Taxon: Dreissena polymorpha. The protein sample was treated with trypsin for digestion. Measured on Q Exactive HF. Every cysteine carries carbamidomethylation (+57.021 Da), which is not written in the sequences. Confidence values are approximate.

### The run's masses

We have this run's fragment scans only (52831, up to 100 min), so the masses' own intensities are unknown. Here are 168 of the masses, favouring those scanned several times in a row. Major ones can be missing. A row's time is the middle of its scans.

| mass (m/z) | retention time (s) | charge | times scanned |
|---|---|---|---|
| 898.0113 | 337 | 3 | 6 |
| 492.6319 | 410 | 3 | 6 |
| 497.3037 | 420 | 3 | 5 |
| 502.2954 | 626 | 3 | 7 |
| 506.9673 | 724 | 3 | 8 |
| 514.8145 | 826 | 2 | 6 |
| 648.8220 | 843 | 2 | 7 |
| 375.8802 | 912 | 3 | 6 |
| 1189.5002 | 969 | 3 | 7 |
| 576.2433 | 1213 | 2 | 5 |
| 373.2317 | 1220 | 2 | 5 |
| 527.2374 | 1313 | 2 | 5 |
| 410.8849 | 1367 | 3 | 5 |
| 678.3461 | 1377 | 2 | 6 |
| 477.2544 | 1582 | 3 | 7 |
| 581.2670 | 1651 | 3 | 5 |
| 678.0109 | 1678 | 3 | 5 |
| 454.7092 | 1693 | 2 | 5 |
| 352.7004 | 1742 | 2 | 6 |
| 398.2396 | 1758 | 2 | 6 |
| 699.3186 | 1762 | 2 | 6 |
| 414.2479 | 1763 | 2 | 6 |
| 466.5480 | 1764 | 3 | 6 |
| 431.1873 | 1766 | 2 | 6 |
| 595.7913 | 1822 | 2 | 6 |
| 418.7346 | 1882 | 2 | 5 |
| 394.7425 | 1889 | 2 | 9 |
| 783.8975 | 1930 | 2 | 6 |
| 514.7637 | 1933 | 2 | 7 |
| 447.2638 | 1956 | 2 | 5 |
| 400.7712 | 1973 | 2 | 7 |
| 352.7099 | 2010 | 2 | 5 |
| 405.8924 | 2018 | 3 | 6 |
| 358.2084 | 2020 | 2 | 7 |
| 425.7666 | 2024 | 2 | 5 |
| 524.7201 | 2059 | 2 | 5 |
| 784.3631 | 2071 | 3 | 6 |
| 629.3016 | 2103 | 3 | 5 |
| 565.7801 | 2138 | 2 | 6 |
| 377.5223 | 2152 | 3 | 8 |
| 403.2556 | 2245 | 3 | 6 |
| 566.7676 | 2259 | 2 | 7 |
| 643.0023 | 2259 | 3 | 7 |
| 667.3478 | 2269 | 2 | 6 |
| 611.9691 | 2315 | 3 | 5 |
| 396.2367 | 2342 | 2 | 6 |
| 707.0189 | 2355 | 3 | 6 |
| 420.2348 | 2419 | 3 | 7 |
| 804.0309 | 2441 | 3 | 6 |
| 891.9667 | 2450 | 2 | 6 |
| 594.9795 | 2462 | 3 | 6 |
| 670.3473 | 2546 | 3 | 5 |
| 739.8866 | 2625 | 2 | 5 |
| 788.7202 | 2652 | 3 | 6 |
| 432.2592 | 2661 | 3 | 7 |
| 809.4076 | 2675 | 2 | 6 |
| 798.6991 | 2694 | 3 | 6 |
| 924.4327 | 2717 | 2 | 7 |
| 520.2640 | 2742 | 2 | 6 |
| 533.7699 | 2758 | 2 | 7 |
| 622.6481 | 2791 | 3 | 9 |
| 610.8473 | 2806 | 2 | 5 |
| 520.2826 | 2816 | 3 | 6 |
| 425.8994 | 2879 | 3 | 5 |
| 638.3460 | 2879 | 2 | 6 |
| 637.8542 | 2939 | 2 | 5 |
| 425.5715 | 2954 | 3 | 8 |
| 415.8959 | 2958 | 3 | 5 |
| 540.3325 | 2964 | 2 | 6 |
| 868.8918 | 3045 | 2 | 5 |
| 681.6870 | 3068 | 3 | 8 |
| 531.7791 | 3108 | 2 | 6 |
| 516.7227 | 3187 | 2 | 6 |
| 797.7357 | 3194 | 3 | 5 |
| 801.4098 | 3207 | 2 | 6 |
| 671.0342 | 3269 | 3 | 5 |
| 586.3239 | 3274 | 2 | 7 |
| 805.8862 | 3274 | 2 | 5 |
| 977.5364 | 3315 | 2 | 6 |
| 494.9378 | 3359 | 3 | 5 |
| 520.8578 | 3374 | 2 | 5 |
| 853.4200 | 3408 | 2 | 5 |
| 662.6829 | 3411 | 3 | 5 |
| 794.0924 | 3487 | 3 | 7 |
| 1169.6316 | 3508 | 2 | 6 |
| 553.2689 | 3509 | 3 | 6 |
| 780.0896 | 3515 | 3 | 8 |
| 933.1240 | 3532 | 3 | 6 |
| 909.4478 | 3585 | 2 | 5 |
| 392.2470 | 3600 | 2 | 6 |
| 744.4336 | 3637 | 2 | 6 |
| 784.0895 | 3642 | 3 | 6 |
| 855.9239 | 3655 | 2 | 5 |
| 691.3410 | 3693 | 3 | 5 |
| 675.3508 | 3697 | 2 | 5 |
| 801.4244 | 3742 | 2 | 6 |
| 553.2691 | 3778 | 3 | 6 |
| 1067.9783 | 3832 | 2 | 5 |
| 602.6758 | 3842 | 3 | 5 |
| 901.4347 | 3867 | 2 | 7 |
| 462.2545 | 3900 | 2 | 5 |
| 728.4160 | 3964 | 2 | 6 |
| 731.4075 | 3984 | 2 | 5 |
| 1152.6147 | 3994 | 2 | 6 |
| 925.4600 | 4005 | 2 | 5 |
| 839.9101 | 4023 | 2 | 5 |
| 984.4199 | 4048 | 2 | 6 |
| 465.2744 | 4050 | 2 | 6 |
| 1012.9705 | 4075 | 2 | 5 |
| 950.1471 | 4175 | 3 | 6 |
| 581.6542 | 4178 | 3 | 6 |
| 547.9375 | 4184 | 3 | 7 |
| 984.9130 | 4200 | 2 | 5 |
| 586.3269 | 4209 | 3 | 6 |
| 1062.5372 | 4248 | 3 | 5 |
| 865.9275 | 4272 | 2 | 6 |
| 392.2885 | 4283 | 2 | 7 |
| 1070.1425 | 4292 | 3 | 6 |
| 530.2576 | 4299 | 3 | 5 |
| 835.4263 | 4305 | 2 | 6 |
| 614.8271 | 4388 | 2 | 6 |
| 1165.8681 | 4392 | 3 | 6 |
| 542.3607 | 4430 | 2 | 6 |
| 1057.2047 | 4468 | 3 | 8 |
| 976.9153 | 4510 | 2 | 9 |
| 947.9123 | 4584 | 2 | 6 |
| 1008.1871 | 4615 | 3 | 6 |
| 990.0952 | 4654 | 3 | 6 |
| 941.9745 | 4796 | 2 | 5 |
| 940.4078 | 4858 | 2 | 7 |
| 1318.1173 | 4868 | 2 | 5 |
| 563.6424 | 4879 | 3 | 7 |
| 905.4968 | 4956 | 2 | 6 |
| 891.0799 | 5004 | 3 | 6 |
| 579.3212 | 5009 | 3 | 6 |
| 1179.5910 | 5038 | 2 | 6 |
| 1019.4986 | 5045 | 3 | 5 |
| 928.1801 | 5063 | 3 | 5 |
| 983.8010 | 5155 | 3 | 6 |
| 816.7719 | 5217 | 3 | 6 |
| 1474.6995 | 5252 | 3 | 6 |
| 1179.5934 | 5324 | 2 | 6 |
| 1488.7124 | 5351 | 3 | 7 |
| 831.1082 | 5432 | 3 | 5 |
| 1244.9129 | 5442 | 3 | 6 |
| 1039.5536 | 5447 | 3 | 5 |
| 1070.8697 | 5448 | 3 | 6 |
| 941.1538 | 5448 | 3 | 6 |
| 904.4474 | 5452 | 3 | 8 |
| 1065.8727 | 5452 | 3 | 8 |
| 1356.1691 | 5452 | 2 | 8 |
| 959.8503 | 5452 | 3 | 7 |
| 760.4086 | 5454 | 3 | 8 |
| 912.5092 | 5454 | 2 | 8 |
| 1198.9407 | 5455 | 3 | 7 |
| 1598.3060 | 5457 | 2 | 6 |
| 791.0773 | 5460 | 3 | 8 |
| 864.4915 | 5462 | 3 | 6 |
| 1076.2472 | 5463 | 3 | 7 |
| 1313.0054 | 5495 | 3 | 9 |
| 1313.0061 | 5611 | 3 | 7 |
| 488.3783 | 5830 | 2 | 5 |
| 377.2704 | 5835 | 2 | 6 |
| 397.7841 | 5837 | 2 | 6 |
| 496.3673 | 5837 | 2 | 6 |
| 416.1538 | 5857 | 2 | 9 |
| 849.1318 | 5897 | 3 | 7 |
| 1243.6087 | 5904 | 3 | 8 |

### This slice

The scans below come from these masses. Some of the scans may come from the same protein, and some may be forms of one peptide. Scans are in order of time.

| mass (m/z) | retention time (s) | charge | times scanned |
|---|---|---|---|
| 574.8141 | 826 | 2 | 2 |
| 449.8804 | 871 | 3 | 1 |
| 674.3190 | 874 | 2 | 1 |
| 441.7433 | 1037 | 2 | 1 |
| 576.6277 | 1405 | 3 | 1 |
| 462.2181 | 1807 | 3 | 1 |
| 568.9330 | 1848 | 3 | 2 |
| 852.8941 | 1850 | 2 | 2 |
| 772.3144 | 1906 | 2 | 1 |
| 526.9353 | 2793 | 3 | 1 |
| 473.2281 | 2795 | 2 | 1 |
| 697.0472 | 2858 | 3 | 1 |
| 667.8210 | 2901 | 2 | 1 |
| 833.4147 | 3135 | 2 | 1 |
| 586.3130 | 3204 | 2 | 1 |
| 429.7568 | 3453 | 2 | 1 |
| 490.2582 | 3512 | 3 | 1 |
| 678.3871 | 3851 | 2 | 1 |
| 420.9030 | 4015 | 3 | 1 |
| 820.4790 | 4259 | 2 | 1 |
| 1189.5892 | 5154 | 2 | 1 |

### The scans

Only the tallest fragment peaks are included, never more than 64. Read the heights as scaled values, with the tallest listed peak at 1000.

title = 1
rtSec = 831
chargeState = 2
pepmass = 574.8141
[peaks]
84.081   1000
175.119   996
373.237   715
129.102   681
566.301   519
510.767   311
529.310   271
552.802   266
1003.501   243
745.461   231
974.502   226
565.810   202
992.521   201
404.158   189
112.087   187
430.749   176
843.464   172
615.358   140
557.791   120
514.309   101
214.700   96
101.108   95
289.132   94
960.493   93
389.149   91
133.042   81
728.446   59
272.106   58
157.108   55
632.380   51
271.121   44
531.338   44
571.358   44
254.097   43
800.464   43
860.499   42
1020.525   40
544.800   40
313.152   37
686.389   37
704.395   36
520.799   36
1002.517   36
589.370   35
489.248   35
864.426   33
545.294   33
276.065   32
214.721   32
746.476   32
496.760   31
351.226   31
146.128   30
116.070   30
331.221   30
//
Interpretation: KCDLTVTRR (near certain)
Source protein: Secreted protein (DPMN_039099, A0A9D4RNV3)
Fragment ions: 84.081 [immonium K-NH3], 175.119 [y1], 373.237 [y6++], 566.301 [precursor-NH3++], 510.767 [y8++], 1003.501 [y8-NH3], 745.461 [y6], 974.502 [b8], 565.810 [precursor-H2O++], 404.158 [b3], 112.087 [immonium R-NH3], 430.749 [y7++], 843.464 [y7-NH3], 615.358 [y5-NH3], 514.309 [y4-NH3], 101.108 [a1], 289.132 [b2], 389.149 [int(CDL)], 133.042 [immonium C(cam)], 728.446 [y6-NH3], 272.106 [b2-NH3], 157.108 [y1-H2O], 632.380 [y5], 271.121 [b2-H2O], 531.338 [y4], 860.499 [y7], 1020.525 [y8], 1002.517 [y8-H2O], 276.065 [int(CD)], 331.221 [y2]

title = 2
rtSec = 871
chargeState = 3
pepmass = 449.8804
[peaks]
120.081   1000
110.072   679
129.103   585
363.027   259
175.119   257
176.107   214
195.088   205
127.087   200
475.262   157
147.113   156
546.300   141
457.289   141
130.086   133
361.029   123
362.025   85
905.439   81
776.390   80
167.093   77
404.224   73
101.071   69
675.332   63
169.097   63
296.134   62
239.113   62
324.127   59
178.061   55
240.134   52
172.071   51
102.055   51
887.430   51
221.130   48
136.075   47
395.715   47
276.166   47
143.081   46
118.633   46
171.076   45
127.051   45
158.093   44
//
Interpretation: FTGHETEAAQTR (near certain)
Source protein: Serpin domain-containing protein (DPMN_055935, A0A9D4HR26)
Fragment ions: 120.081 [immonium F], 110.072 [immonium H], 175.119 [y1], 195.088 [int(GH)], 475.262 [y4], 546.300 [y5], 905.439 [y8], 776.390 [y7], 167.093 [int(GH-CO)], 404.224 [y3], 101.071 [immonium Q], 296.134 [int(TGH)], 324.127 [int(GHE)], 102.055 [immonium E], 887.430 [y8-H2O], 221.130 [a2], 276.166 [y2], 143.081 [int(AA)], 158.093 [y1-NH3]

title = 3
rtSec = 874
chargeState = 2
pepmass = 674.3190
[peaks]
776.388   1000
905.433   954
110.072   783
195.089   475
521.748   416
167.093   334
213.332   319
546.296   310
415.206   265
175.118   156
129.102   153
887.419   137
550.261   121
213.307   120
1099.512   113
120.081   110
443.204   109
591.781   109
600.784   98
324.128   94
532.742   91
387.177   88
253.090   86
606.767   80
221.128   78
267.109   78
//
The same neutral mass as scan 2, at another charge and at about the same time. The peaks in common include that scan's y1, y5, y7 and y8.
Interpretation: FTGHETEAAQTR (near certain)
Source protein: Serpin domain-containing protein (DPMN_055935, A0A9D4HR26)
Fragment ions: 776.388 [y7], 905.433 [y8], 110.072 [immonium H], 195.089 [int(GH)], 521.748 [y9++], 167.093 [int(GH-CO)], 546.296 [y5], 415.206 [a4], 175.118 [y1], 887.419 [y8-H2O], 550.261 [y10++], 1099.512 [y10], 120.081 [immonium F], 443.204 [b4], 591.781 [y11-H2O++], 600.784 [y11++], 324.128 [int(GHE)], 221.128 [a2], 267.109 [int(HE)]

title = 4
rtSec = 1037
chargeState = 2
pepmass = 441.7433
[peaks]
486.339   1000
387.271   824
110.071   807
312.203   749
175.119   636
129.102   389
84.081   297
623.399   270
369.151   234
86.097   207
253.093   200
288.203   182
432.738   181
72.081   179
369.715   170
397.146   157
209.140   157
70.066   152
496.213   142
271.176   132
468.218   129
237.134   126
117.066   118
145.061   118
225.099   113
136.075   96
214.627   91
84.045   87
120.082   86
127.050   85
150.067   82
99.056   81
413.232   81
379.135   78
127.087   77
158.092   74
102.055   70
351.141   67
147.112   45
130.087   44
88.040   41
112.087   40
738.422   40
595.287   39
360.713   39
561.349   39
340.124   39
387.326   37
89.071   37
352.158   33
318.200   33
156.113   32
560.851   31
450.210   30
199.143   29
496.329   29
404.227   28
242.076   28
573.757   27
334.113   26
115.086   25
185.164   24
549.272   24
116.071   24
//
Interpretation: GSDHVVLR (near certain)
Source protein: Serpin domain-containing protein (DPMN_055935, A0A9D4HR26)
Fragment ions: 486.339 [y4], 387.271 [y3], 110.071 [immonium H], 312.203 [y5++], 175.119 [y1], 623.399 [y5], 369.151 [a4], 86.097 [immonium L/I], 253.093 [int(DH)], 288.203 [y2], 432.738 [precursor-H2O++], 72.081 [immonium V], 369.715 [y6++], 397.146 [b4], 209.140 [int(HV-CO)], 496.213 [b5], 271.176 [y2-NH3], 468.218 [a5], 237.134 [int(HV)], 117.066 [a2], 145.061 [b2], 225.099 [int(DH-CO)], 127.050 [b2-H2O], 413.232 [y7++], 379.135 [b4-H2O], 158.092 [y1-NH3], 88.040 [immonium D], 112.087 [immonium R-NH3], 738.422 [y6], 595.287 [b6], 360.713 [y6-H2O++], 340.124 [int(SDH)], 352.158 [int(DHV)], 199.143 [int(VV)], 404.227 [y7-H2O++], 242.076 [b3-H2O]

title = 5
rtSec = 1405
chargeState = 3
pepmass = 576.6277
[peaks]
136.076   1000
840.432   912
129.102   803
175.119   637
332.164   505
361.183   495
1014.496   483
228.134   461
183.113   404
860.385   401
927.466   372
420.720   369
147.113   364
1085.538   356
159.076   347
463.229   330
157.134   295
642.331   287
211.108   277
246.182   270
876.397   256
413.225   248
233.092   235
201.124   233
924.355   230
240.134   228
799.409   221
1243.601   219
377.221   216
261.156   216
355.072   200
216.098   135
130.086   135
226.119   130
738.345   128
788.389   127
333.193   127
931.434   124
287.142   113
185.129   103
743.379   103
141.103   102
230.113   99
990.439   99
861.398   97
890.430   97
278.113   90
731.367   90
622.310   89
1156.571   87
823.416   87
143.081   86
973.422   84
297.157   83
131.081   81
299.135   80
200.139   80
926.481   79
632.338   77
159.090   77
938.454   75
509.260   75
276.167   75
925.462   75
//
Interpretation: LNTGVSAASSPTTQHTR (near certain)
Source protein: WW domain-containing protein (DPMN_047858, A0A9D4DAH9)
Fragment ions: 840.432 [y7], 175.119 [y1], 1014.496 [y9], 228.134 [b2], 927.466 [y8], 420.720 [y7++], 1085.538 [y10], 642.331 [y5], 211.108 [b2-NH3], 413.225 [y3], 1243.601 [y12], 743.379 [y6], 230.113 [int(SAA)], 622.310 [y12++], 1156.571 [y11], 200.139 [a2], 276.167 [y2]

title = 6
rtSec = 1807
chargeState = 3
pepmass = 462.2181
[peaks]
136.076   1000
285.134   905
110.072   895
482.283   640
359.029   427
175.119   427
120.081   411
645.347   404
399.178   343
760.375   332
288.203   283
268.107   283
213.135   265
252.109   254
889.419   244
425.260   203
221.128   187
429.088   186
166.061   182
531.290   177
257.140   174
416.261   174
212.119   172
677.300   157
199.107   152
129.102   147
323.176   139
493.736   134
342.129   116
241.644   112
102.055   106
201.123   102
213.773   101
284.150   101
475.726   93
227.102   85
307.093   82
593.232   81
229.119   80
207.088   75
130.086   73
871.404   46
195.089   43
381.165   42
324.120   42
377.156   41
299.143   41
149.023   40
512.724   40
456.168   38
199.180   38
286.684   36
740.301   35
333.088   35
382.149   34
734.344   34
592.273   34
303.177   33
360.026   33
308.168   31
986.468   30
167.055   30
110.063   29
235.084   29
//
Interpretation: FHNPEDYGHLR (near certain)
Source protein: Uncharacterized protein (DPMN_009236, A0A9D4MWM7)
Fragment ions: 136.076 [immonium Y], 285.134 [b2], 110.072 [immonium H], 482.283 [y4], 175.119 [y1], 120.081 [immonium F], 645.347 [y5], 399.178 [b3], 760.375 [y6], 288.203 [y2], 213.135 [y3++], 252.109 [int(HN)], 889.419 [y7], 425.260 [y3], 257.140 [a2], 199.107 [int(PE-CO)], 323.176 [y5++], 493.736 [y8++], 342.129 [int(PED)], 241.644 [y4++], 102.055 [immonium E], 227.102 [int(PE)], 871.404 [y7-H2O], 195.089 [int(GH)], 381.165 [b3-H2O], 324.120 [int(PED-H2O)], 740.301 [b6], 382.149 [b3-NH3], 986.468 [y8]

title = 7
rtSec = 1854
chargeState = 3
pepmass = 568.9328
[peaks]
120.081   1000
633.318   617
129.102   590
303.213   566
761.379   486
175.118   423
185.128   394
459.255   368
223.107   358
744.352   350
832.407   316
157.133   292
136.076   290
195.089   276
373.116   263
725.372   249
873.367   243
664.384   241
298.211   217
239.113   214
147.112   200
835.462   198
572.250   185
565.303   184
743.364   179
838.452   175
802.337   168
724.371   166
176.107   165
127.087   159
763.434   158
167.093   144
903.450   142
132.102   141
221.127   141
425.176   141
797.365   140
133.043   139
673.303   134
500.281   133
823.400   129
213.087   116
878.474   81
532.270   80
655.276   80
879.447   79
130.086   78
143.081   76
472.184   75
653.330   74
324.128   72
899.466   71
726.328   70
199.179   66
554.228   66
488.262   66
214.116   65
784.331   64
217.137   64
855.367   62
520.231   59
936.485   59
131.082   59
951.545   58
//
Compared with scan 2, the neutral mass is about 357.16 Da heavier. Shifted by that mass: that scan's y1 to 532.270 (y4 here), y2 to 633.318 (y5 here), y3 to 761.379 (y6 here), y4 to 832.407 (y7 here), y5 to 903.450 (y8 here).
Interpretation: FTGHETEAAQTRDEL (near certain)
Source protein: Serpin domain-containing protein (DPMN_055935, A0A9D4HR26)
Fragment ions: 120.081 [immonium F], 633.318 [y5], 761.379 [y6], 744.352 [y6-NH3], 832.407 [y7], 873.367 [b8], 572.250 [b5], 743.364 [y6-H2O], 802.337 [b7], 903.450 [y8], 132.102 [y1], 221.127 [a2], 425.176 [int(TGHE)], 673.303 [b6], 532.270 [y4], 655.276 [b6-H2O], 324.128 [int(GHE)], 554.228 [b5-H2O], 784.331 [b7-H2O], 855.367 [b8-H2O]

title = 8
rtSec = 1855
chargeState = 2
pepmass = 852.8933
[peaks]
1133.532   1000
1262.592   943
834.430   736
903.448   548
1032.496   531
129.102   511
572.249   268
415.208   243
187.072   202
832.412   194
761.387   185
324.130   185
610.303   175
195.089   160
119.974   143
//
The same neutral mass as scan 7, at another charge and at about the same time. Shared peaks include that scan's b5, y6, y7 and y8.
Interpretation: FTGHETEAAQTRDEL (very likely)
Source protein: Serpin domain-containing protein (DPMN_055935, A0A9D4HR26)
Fragment ions: 1133.532 [y10], 1262.592 [y11], 903.448 [y8], 1032.496 [y9], 572.249 [b5], 832.412 [y7], 761.387 [y6], 324.130 [int(GHE)], 195.089 [int(GH)]

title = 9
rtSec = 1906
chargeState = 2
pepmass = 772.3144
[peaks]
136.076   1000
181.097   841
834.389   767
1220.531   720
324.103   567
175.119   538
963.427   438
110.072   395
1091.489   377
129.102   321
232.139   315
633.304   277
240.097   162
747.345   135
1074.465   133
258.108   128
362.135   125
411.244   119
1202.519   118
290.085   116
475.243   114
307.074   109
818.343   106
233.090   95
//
Interpretation: YCEQESNGTGWGR (near certain)
Source protein: TROVE domain-containing protein (DPMN_110371, A0A9D4KCI8)
Fragment ions: 136.076 [immonium Y], 834.389 [y8], 1220.531 [y11], 324.103 [b2], 175.119 [y1], 963.427 [y9], 1091.489 [y10], 232.139 [y2], 633.304 [y6], 240.097 [int(EQ-H2O)], 747.345 [y7], 1074.465 [y10-NH3], 258.108 [int(EQ)], 1202.519 [y11-H2O], 475.243 [y4]

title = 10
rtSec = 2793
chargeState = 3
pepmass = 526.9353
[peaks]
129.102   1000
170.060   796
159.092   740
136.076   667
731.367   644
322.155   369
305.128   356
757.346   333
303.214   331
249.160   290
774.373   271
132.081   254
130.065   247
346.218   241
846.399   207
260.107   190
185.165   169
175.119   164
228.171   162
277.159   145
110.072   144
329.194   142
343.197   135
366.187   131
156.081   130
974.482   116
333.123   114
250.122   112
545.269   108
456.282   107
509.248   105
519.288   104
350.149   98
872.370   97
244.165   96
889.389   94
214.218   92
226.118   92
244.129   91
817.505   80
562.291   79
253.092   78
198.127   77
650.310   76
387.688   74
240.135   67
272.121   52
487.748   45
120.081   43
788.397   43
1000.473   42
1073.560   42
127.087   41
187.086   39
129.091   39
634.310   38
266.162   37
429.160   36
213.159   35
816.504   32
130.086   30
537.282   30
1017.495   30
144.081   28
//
Interpretation: not identified

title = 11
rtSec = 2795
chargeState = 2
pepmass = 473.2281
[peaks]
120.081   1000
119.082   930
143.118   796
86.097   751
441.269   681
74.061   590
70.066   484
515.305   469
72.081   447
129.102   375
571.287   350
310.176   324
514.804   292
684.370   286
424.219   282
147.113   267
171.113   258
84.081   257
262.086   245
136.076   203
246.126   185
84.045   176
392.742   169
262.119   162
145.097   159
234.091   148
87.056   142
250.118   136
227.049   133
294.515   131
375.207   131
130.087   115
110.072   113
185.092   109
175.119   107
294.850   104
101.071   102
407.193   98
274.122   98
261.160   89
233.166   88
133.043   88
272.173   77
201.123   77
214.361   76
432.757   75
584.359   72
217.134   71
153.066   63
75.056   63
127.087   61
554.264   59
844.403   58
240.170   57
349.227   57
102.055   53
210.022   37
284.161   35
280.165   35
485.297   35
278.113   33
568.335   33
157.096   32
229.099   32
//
Interpretation: TCLFNYK (near certain)
Source protein: Uncharacterized protein (DPMN_009236, A0A9D4MWM7)
Fragment ions: 120.081 [immonium F], 86.097 [immonium L/I], 74.061 [a1], 129.102 [y1-H2O], 571.287 [y4], 310.176 [y2], 684.370 [y5], 424.219 [y3], 147.113 [y1], 84.081 [immonium K-NH3], 262.086 [b2], 136.076 [immonium Y], 234.091 [a2], 87.056 [immonium N], 130.087 [y1-NH3], 407.193 [y3-NH3], 133.043 [immonium C(cam)], 554.264 [y4-NH3], 844.403 [y6]

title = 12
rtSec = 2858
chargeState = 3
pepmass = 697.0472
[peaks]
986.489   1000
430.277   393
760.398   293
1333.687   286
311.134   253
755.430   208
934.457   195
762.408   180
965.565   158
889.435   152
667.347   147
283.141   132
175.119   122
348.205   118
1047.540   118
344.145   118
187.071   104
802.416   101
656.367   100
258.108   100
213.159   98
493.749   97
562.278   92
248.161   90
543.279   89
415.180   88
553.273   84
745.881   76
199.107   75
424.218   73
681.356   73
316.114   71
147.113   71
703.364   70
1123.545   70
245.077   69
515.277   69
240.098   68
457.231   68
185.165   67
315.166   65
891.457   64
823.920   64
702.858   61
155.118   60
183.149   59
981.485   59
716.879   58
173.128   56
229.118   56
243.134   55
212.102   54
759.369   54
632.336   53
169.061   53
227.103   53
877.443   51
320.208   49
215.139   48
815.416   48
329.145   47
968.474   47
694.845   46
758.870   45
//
Interpretation: none found

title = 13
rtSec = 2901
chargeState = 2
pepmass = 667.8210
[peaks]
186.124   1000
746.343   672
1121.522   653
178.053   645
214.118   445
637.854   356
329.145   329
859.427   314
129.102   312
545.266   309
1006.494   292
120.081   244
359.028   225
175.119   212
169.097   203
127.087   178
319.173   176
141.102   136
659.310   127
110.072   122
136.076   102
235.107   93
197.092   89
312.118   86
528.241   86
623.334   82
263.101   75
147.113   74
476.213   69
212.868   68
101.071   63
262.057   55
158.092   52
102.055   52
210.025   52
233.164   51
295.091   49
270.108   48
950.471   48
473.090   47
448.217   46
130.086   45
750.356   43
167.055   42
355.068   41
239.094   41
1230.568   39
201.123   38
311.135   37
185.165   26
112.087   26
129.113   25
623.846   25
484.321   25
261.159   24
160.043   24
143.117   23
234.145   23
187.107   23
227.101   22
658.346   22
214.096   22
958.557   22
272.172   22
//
Interpretation: NVDFISNPEGSR (near certain)
Source protein: Serpin domain-containing protein (DPMN_055935, A0A9D4HR26)
Fragment ions: 186.124 [a2], 746.343 [y7], 1121.522 [y10], 214.118 [b2], 329.145 [b3], 859.427 [y8], 545.266 [y5], 1006.494 [y9], 120.081 [immonium F], 175.119 [y1], 319.173 [y3], 659.310 [y6], 235.107 [int(DF-CO)], 197.092 [b2-NH3], 312.118 [b3-NH3], 528.241 [y5-NH3], 263.101 [int(DF)], 476.213 [b4], 158.092 [y1-NH3], 102.055 [immonium E], 233.164 [int(FI-CO)], 448.217 [y4], 201.123 [int(IS)], 311.135 [b3-H2O], 112.087 [immonium R-NH3], 129.113 [immonium R], 261.159 [int(FI)], 227.101 [int(PE)]

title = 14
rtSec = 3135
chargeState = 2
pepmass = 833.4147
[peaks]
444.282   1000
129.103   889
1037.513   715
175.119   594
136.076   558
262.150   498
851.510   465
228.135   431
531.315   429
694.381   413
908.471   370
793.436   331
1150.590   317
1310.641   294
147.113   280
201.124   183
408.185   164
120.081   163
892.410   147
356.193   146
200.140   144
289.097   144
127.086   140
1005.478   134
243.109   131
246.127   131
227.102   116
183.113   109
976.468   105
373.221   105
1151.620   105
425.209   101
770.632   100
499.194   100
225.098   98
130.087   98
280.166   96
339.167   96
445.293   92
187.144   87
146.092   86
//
Interpretation: INQCIEDVYSPTVK (near certain)
Source protein: a variant or close relative of Serpin domain-containing protein (DPMN_055935, A0A9D4HR26)
Fragment ions: 444.282 [y4], 129.103 [y1-H2O], 1037.513 [y9], 136.076 [immonium Y], 228.135 [b2], 531.315 [y5], 694.381 [y6], 908.471 [y8], 793.436 [y7], 1150.590 [y10], 1310.641 [y11], 147.113 [y1], 201.124 [int(TV)], 356.193 [b3], 200.140 [a2], 289.097 [int(QC)], 243.109 [int(NQ)], 183.113 [int(TV-H2O)], 499.194 [b4-NH3], 130.087 [y1-NH3], 339.167 [b3-NH3]

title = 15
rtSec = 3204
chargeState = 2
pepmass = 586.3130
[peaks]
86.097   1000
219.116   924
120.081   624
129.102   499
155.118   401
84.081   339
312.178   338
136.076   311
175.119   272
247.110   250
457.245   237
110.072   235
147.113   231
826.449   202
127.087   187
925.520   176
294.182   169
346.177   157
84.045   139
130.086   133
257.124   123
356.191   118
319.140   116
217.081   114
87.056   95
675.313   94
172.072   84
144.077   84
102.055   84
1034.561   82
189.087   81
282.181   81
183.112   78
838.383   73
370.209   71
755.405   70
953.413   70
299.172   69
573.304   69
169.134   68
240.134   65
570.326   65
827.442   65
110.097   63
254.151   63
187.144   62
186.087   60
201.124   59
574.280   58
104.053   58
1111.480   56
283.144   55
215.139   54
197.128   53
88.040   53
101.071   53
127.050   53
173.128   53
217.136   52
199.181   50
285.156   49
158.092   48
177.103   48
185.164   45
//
Interpretation: M[+15.9949]VVANAIYFK (near certain)
Source protein: Serpin domain-containing protein (DPMN_055935, A0A9D4HR26)
Fragment ions: 86.097 [immonium L/I], 219.116 [a2], 120.081 [immonium F], 129.102 [y1-H2O], 84.081 [immonium K-NH3], 136.076 [immonium Y], 247.110 [b2], 457.245 [y3], 147.113 [y1], 826.449 [y7], 925.520 [y8], 294.182 [y2], 346.177 [b3], 130.086 [y1-NH3], 257.124 [int(ANA)], 356.191 [int(VANA)], 87.056 [immonium N], 282.181 [b3-CH4SO], 183.112 [b2-CH4SO], 370.209 [int(ANAI)], 755.405 [y6], 299.172 [int(NAI)], 570.326 [y4], 186.087 [int(AN)], 104.053 [immonium M], 285.156 [int(VAN)], 158.092 [int(AN-CO)]

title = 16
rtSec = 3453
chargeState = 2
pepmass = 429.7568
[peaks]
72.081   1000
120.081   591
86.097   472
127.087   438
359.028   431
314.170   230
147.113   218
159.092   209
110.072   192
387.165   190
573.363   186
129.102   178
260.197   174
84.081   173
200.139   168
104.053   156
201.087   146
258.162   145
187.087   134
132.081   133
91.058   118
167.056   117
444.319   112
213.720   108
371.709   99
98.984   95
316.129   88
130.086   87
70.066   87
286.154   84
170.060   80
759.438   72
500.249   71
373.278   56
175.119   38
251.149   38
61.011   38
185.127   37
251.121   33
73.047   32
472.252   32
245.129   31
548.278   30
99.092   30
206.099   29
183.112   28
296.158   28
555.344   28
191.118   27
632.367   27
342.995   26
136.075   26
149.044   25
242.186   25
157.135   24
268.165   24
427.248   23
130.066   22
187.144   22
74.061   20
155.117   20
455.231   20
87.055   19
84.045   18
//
Interpretation: VWEALIK (near certain)
Source protein: TROVE domain-containing protein (DPMN_110371, A0A9D4KCI8)
Fragment ions: 72.081 [immonium V], 86.097 [immonium L/I], 314.170 [int(EAL)], 147.113 [y1], 159.092 [immonium W], 387.165 [int(WEA)], 573.363 [y5], 129.102 [y1-H2O], 260.197 [y2], 84.081 [immonium K-NH3], 258.162 [a2], 444.319 [y4], 371.709 [y6-NH3++], 130.086 [y1-NH3], 286.154 [b2], 759.438 [y6], 500.249 [int(WEAL)], 373.278 [y3], 296.158 [int(EAL-H2O)], 555.344 [y5-H2O], 242.186 [y2-H2O], 84.045 [immonium E-H2O]

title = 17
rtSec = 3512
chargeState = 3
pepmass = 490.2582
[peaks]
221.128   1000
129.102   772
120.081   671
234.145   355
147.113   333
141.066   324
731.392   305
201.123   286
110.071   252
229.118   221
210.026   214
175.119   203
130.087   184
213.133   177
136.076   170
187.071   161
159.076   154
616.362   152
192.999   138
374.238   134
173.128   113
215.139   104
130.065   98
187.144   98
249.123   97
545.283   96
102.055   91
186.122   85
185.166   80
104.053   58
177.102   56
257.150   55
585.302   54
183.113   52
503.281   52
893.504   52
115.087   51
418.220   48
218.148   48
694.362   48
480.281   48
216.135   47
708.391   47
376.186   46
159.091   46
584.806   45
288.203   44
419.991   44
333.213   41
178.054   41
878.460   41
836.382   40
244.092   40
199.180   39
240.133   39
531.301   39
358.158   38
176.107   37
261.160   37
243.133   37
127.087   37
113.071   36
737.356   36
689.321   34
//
Interpretation: ADLSGMGKDLFVSK picked at isotope +1 (near certain)
Source protein: Serpin domain-containing protein (DPMN_055935, A0A9D4HR26)
Fragment ions: 129.102 [y1-H2O], 120.081 [immonium F], 234.145 [y2], 147.113 [y1], 130.087 [y1-NH3], 187.071 [b2], 159.076 [a2], 104.053 [immonium M], 893.504 [y8], 480.281 [y4], 216.135 [y2-H2O], 708.391 [y6], 376.186 [int(DLF)], 584.806 [y11++], 333.213 [y3]

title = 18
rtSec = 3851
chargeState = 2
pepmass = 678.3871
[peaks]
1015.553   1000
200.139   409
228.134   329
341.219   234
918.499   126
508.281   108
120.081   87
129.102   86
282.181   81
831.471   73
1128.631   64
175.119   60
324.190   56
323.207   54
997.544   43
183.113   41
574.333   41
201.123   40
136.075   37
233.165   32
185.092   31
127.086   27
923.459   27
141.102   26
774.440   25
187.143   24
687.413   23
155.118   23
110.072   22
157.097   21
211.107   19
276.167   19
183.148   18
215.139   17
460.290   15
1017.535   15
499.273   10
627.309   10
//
Interpretation: NLLPSGSINALTR (near certain)
Source protein: Serpin domain-containing protein (DPMN_055935, A0A9D4HR26)
Fragment ions: 1015.553 [y10], 200.139 [a2], 228.134 [b2], 341.219 [b3], 918.499 [y9], 508.281 [y10++], 831.471 [y8], 1128.631 [y11], 175.119 [y1], 324.190 [b3-NH3], 323.207 [b3-H2O], 997.544 [y10-H2O], 183.113 [int(SI-H2O)], 574.333 [y5], 201.123 [int(SI)], 185.092 [int(PS)], 774.440 [y7], 187.143 [int(LT-CO)], 687.413 [y6], 157.097 [int(PS-CO)], 211.107 [b2-NH3], 276.167 [y2], 215.139 [int(LT)], 460.290 [y4], 499.273 [y10-H2O++]

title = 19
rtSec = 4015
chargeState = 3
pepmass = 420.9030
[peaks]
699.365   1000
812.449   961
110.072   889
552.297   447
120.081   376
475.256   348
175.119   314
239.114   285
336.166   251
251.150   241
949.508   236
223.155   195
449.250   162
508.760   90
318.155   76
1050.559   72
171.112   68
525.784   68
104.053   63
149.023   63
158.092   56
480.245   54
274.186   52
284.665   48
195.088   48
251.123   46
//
Interpretation: IPTHLFMFVR (near certain)
Source protein: TROVE domain-containing protein (DPMN_110371, A0A9D4KCI8)
Fragment ions: 699.365 [y5], 812.449 [y6], 110.072 [immonium H], 552.297 [y4], 120.081 [immonium F], 475.256 [y7++], 175.119 [y1], 239.114 [int(TH)], 336.166 [int(PTH)], 251.150 [int(HL)], 949.508 [y7], 223.155 [int(HL-CO)], 449.250 [b4], 318.155 [int(PTH-H2O)], 1050.559 [y8], 525.784 [y8++], 104.053 [immonium M], 158.092 [y1-NH3], 274.186 [y2]

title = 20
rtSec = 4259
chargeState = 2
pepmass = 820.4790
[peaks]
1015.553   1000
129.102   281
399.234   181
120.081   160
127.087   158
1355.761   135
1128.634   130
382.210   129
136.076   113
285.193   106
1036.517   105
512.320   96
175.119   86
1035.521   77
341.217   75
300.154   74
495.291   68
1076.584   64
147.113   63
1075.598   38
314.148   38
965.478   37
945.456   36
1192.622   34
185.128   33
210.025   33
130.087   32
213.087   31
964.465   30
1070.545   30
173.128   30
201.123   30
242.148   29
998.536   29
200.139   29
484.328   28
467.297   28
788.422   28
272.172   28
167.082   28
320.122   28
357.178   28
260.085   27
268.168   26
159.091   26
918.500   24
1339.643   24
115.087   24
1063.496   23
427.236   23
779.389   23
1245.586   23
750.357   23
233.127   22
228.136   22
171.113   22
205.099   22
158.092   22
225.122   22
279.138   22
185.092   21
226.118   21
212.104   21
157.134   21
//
Interpretation: IK[+43.0058]NLLPSGSINALTR (toss-up)
Source protein: Serpin domain-containing protein (DPMN_055935, A0A9D4HR26), if the peptide is right
Fragment ions: 1015.553 [y10], 399.234 [b3], 1355.761 [y13], 1128.634 [y11], 382.210 [b3-NH3], 285.193 [b2], 512.320 [b4], 175.119 [y1], 341.217 [int(NLL)], 495.291 [b4-NH3], 185.128 [int(AL)], 173.128 [int(SI-CO)], 201.123 [int(SI)], 998.536 [y10-NH3], 200.139 [int(NL-CO)], 167.082 [int(PS-H2O)], 268.168 [b2-NH3], 918.500 [y9], 228.136 [int(NL)], 158.092 [y1-NH3], 185.092 [int(PS)], 157.134 [int(AL-CO)]

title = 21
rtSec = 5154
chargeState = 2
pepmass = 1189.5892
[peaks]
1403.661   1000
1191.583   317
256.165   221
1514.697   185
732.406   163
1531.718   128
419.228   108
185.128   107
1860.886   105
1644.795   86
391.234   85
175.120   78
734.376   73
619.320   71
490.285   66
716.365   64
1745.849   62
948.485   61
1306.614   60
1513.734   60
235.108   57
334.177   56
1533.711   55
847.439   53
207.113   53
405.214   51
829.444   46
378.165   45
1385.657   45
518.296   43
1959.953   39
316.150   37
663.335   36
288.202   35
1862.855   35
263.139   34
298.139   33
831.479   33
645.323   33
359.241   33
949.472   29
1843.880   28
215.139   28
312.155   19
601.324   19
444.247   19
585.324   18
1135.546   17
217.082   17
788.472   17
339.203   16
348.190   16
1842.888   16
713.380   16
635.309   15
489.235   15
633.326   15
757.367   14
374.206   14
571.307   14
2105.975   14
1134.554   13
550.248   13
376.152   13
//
Interpretation: ALAYVDTLQPDGWTDIEMALR (near certain)
Source protein: Uncharacterized protein (DPMN_117771, A0A9D4JPL9)
Fragment ions: 1403.661 [y12], 1191.583 [y10], 256.165 [b3], 1514.697 [b14-NH3], 732.406 [y6], 1531.718 [b14], 419.228 [b4], 185.128 [b2], 1860.886 [y16], 1644.795 [y14], 391.234 [a4], 175.120 [y1], 734.376 [b7], 619.320 [y5], 490.285 [y4], 716.365 [b7-H2O], 1745.849 [y15], 948.485 [y8], 1306.614 [y11], 1513.734 [b14-H2O], 235.108 [int(AY)], 334.177 [int(AYV)], 847.439 [y7], 207.113 [int(AY-CO)], 829.444 [b8-H2O], 378.165 [int(YVD)], 1385.657 [y12-H2O], 518.296 [b5], 1959.953 [y17], 316.150 [int(VDT)], 288.202 [y2], 263.139 [int(YV)], 298.139 [int(VDT-H2O)], 359.241 [y3], 1843.880 [y16-NH3], 215.139 [int(TL)], 601.324 [y5-H2O], 217.082 [int(DT)], 339.203 [int(LQP)], 348.190 [int(LAY)], 1842.888 [y16-H2O], 633.326 [b6], 757.367 [y13-H2O++], 2105.975 [y18-NH3], 1134.554 [y9]

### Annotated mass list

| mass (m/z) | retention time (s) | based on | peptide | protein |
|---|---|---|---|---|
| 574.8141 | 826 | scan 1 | KCDLTVTRR | Secreted protein (A0A9D4RNV3) |
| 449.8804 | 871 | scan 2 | FTGHETEAAQTR | Serpin domain-containing protein (A0A9D4HR26) |
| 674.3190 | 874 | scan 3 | FTGHETEAAQTR | Serpin domain-containing protein (A0A9D4HR26) |
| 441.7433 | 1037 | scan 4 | GSDHVVLR | Serpin domain-containing protein (A0A9D4HR26) |
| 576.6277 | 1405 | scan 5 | LNTGVSAASSPTTQHTR | WW domain-containing protein (A0A9D4DAH9) |
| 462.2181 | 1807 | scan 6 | FHNPEDYGHLR | Uncharacterized protein (A0A9D4MWM7) |
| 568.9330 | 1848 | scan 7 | FTGHETEAAQTRDEL | Serpin domain-containing protein (A0A9D4HR26) |
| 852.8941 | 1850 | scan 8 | FTGHETEAAQTRDEL | Serpin domain-containing protein (A0A9D4HR26) |
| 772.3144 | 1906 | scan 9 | YCEQESNGTGWGR | TROVE domain-containing protein (A0A9D4KCI8) |
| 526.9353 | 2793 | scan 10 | unassigned | - |
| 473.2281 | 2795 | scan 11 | TCLFNYK | Uncharacterized protein (A0A9D4MWM7) |
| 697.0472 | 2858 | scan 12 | unassigned | - |
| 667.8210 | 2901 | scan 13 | NVDFISNPEGSR | Serpin domain-containing protein (A0A9D4HR26) |
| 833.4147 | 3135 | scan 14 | INQCIEDVYSPTVK | a variant or close relative of Serpin domain-containing protein (A0A9D4HR26) |
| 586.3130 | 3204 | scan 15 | M[+15.9949]VVANAIYFK | Serpin domain-containing protein (A0A9D4HR26) |
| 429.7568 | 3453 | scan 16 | VWEALIK | TROVE domain-containing protein (A0A9D4KCI8) |
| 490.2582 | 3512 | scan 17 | ADLSGMGKDLFVSK picked at isotope +1 | Serpin domain-containing protein (A0A9D4HR26) |
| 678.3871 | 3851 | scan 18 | NLLPSGSINALTR | Serpin domain-containing protein (A0A9D4HR26) |
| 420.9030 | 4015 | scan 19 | IPTHLFMFVR | TROVE domain-containing protein (A0A9D4KCI8) |
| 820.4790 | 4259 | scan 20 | IK[+43.0058]NLLPSGSINALTR (only a guess) | Serpin domain-containing protein (A0A9D4HR26), if the peptide is right |
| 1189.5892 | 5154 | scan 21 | ALAYVDTLQPDGWTDIEMALR | Uncharacterized protein (A0A9D4JPL9) |

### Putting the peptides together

- Scans 2, 3, 4, 7, 8, 13, 14, 15, 17 and 18: 8 peptides of Serpin domain-containing protein (DPMN_055935, A0A9D4HR26) or of its close relatives. Scan 20 may belong here too.
- Scans 6 and 11: 2 peptides of Uncharacterized protein (DPMN_009236, A0A9D4MWM7). These scans cover residues 104-110 and 114-124 of its 133 residues.
- Scans 9, 16 and 19: 3 peptides of TROVE domain-containing protein (DPMN_110371, A0A9D4KCI8). These scans cover residues 160-182 and 309-315 of its 581 residues.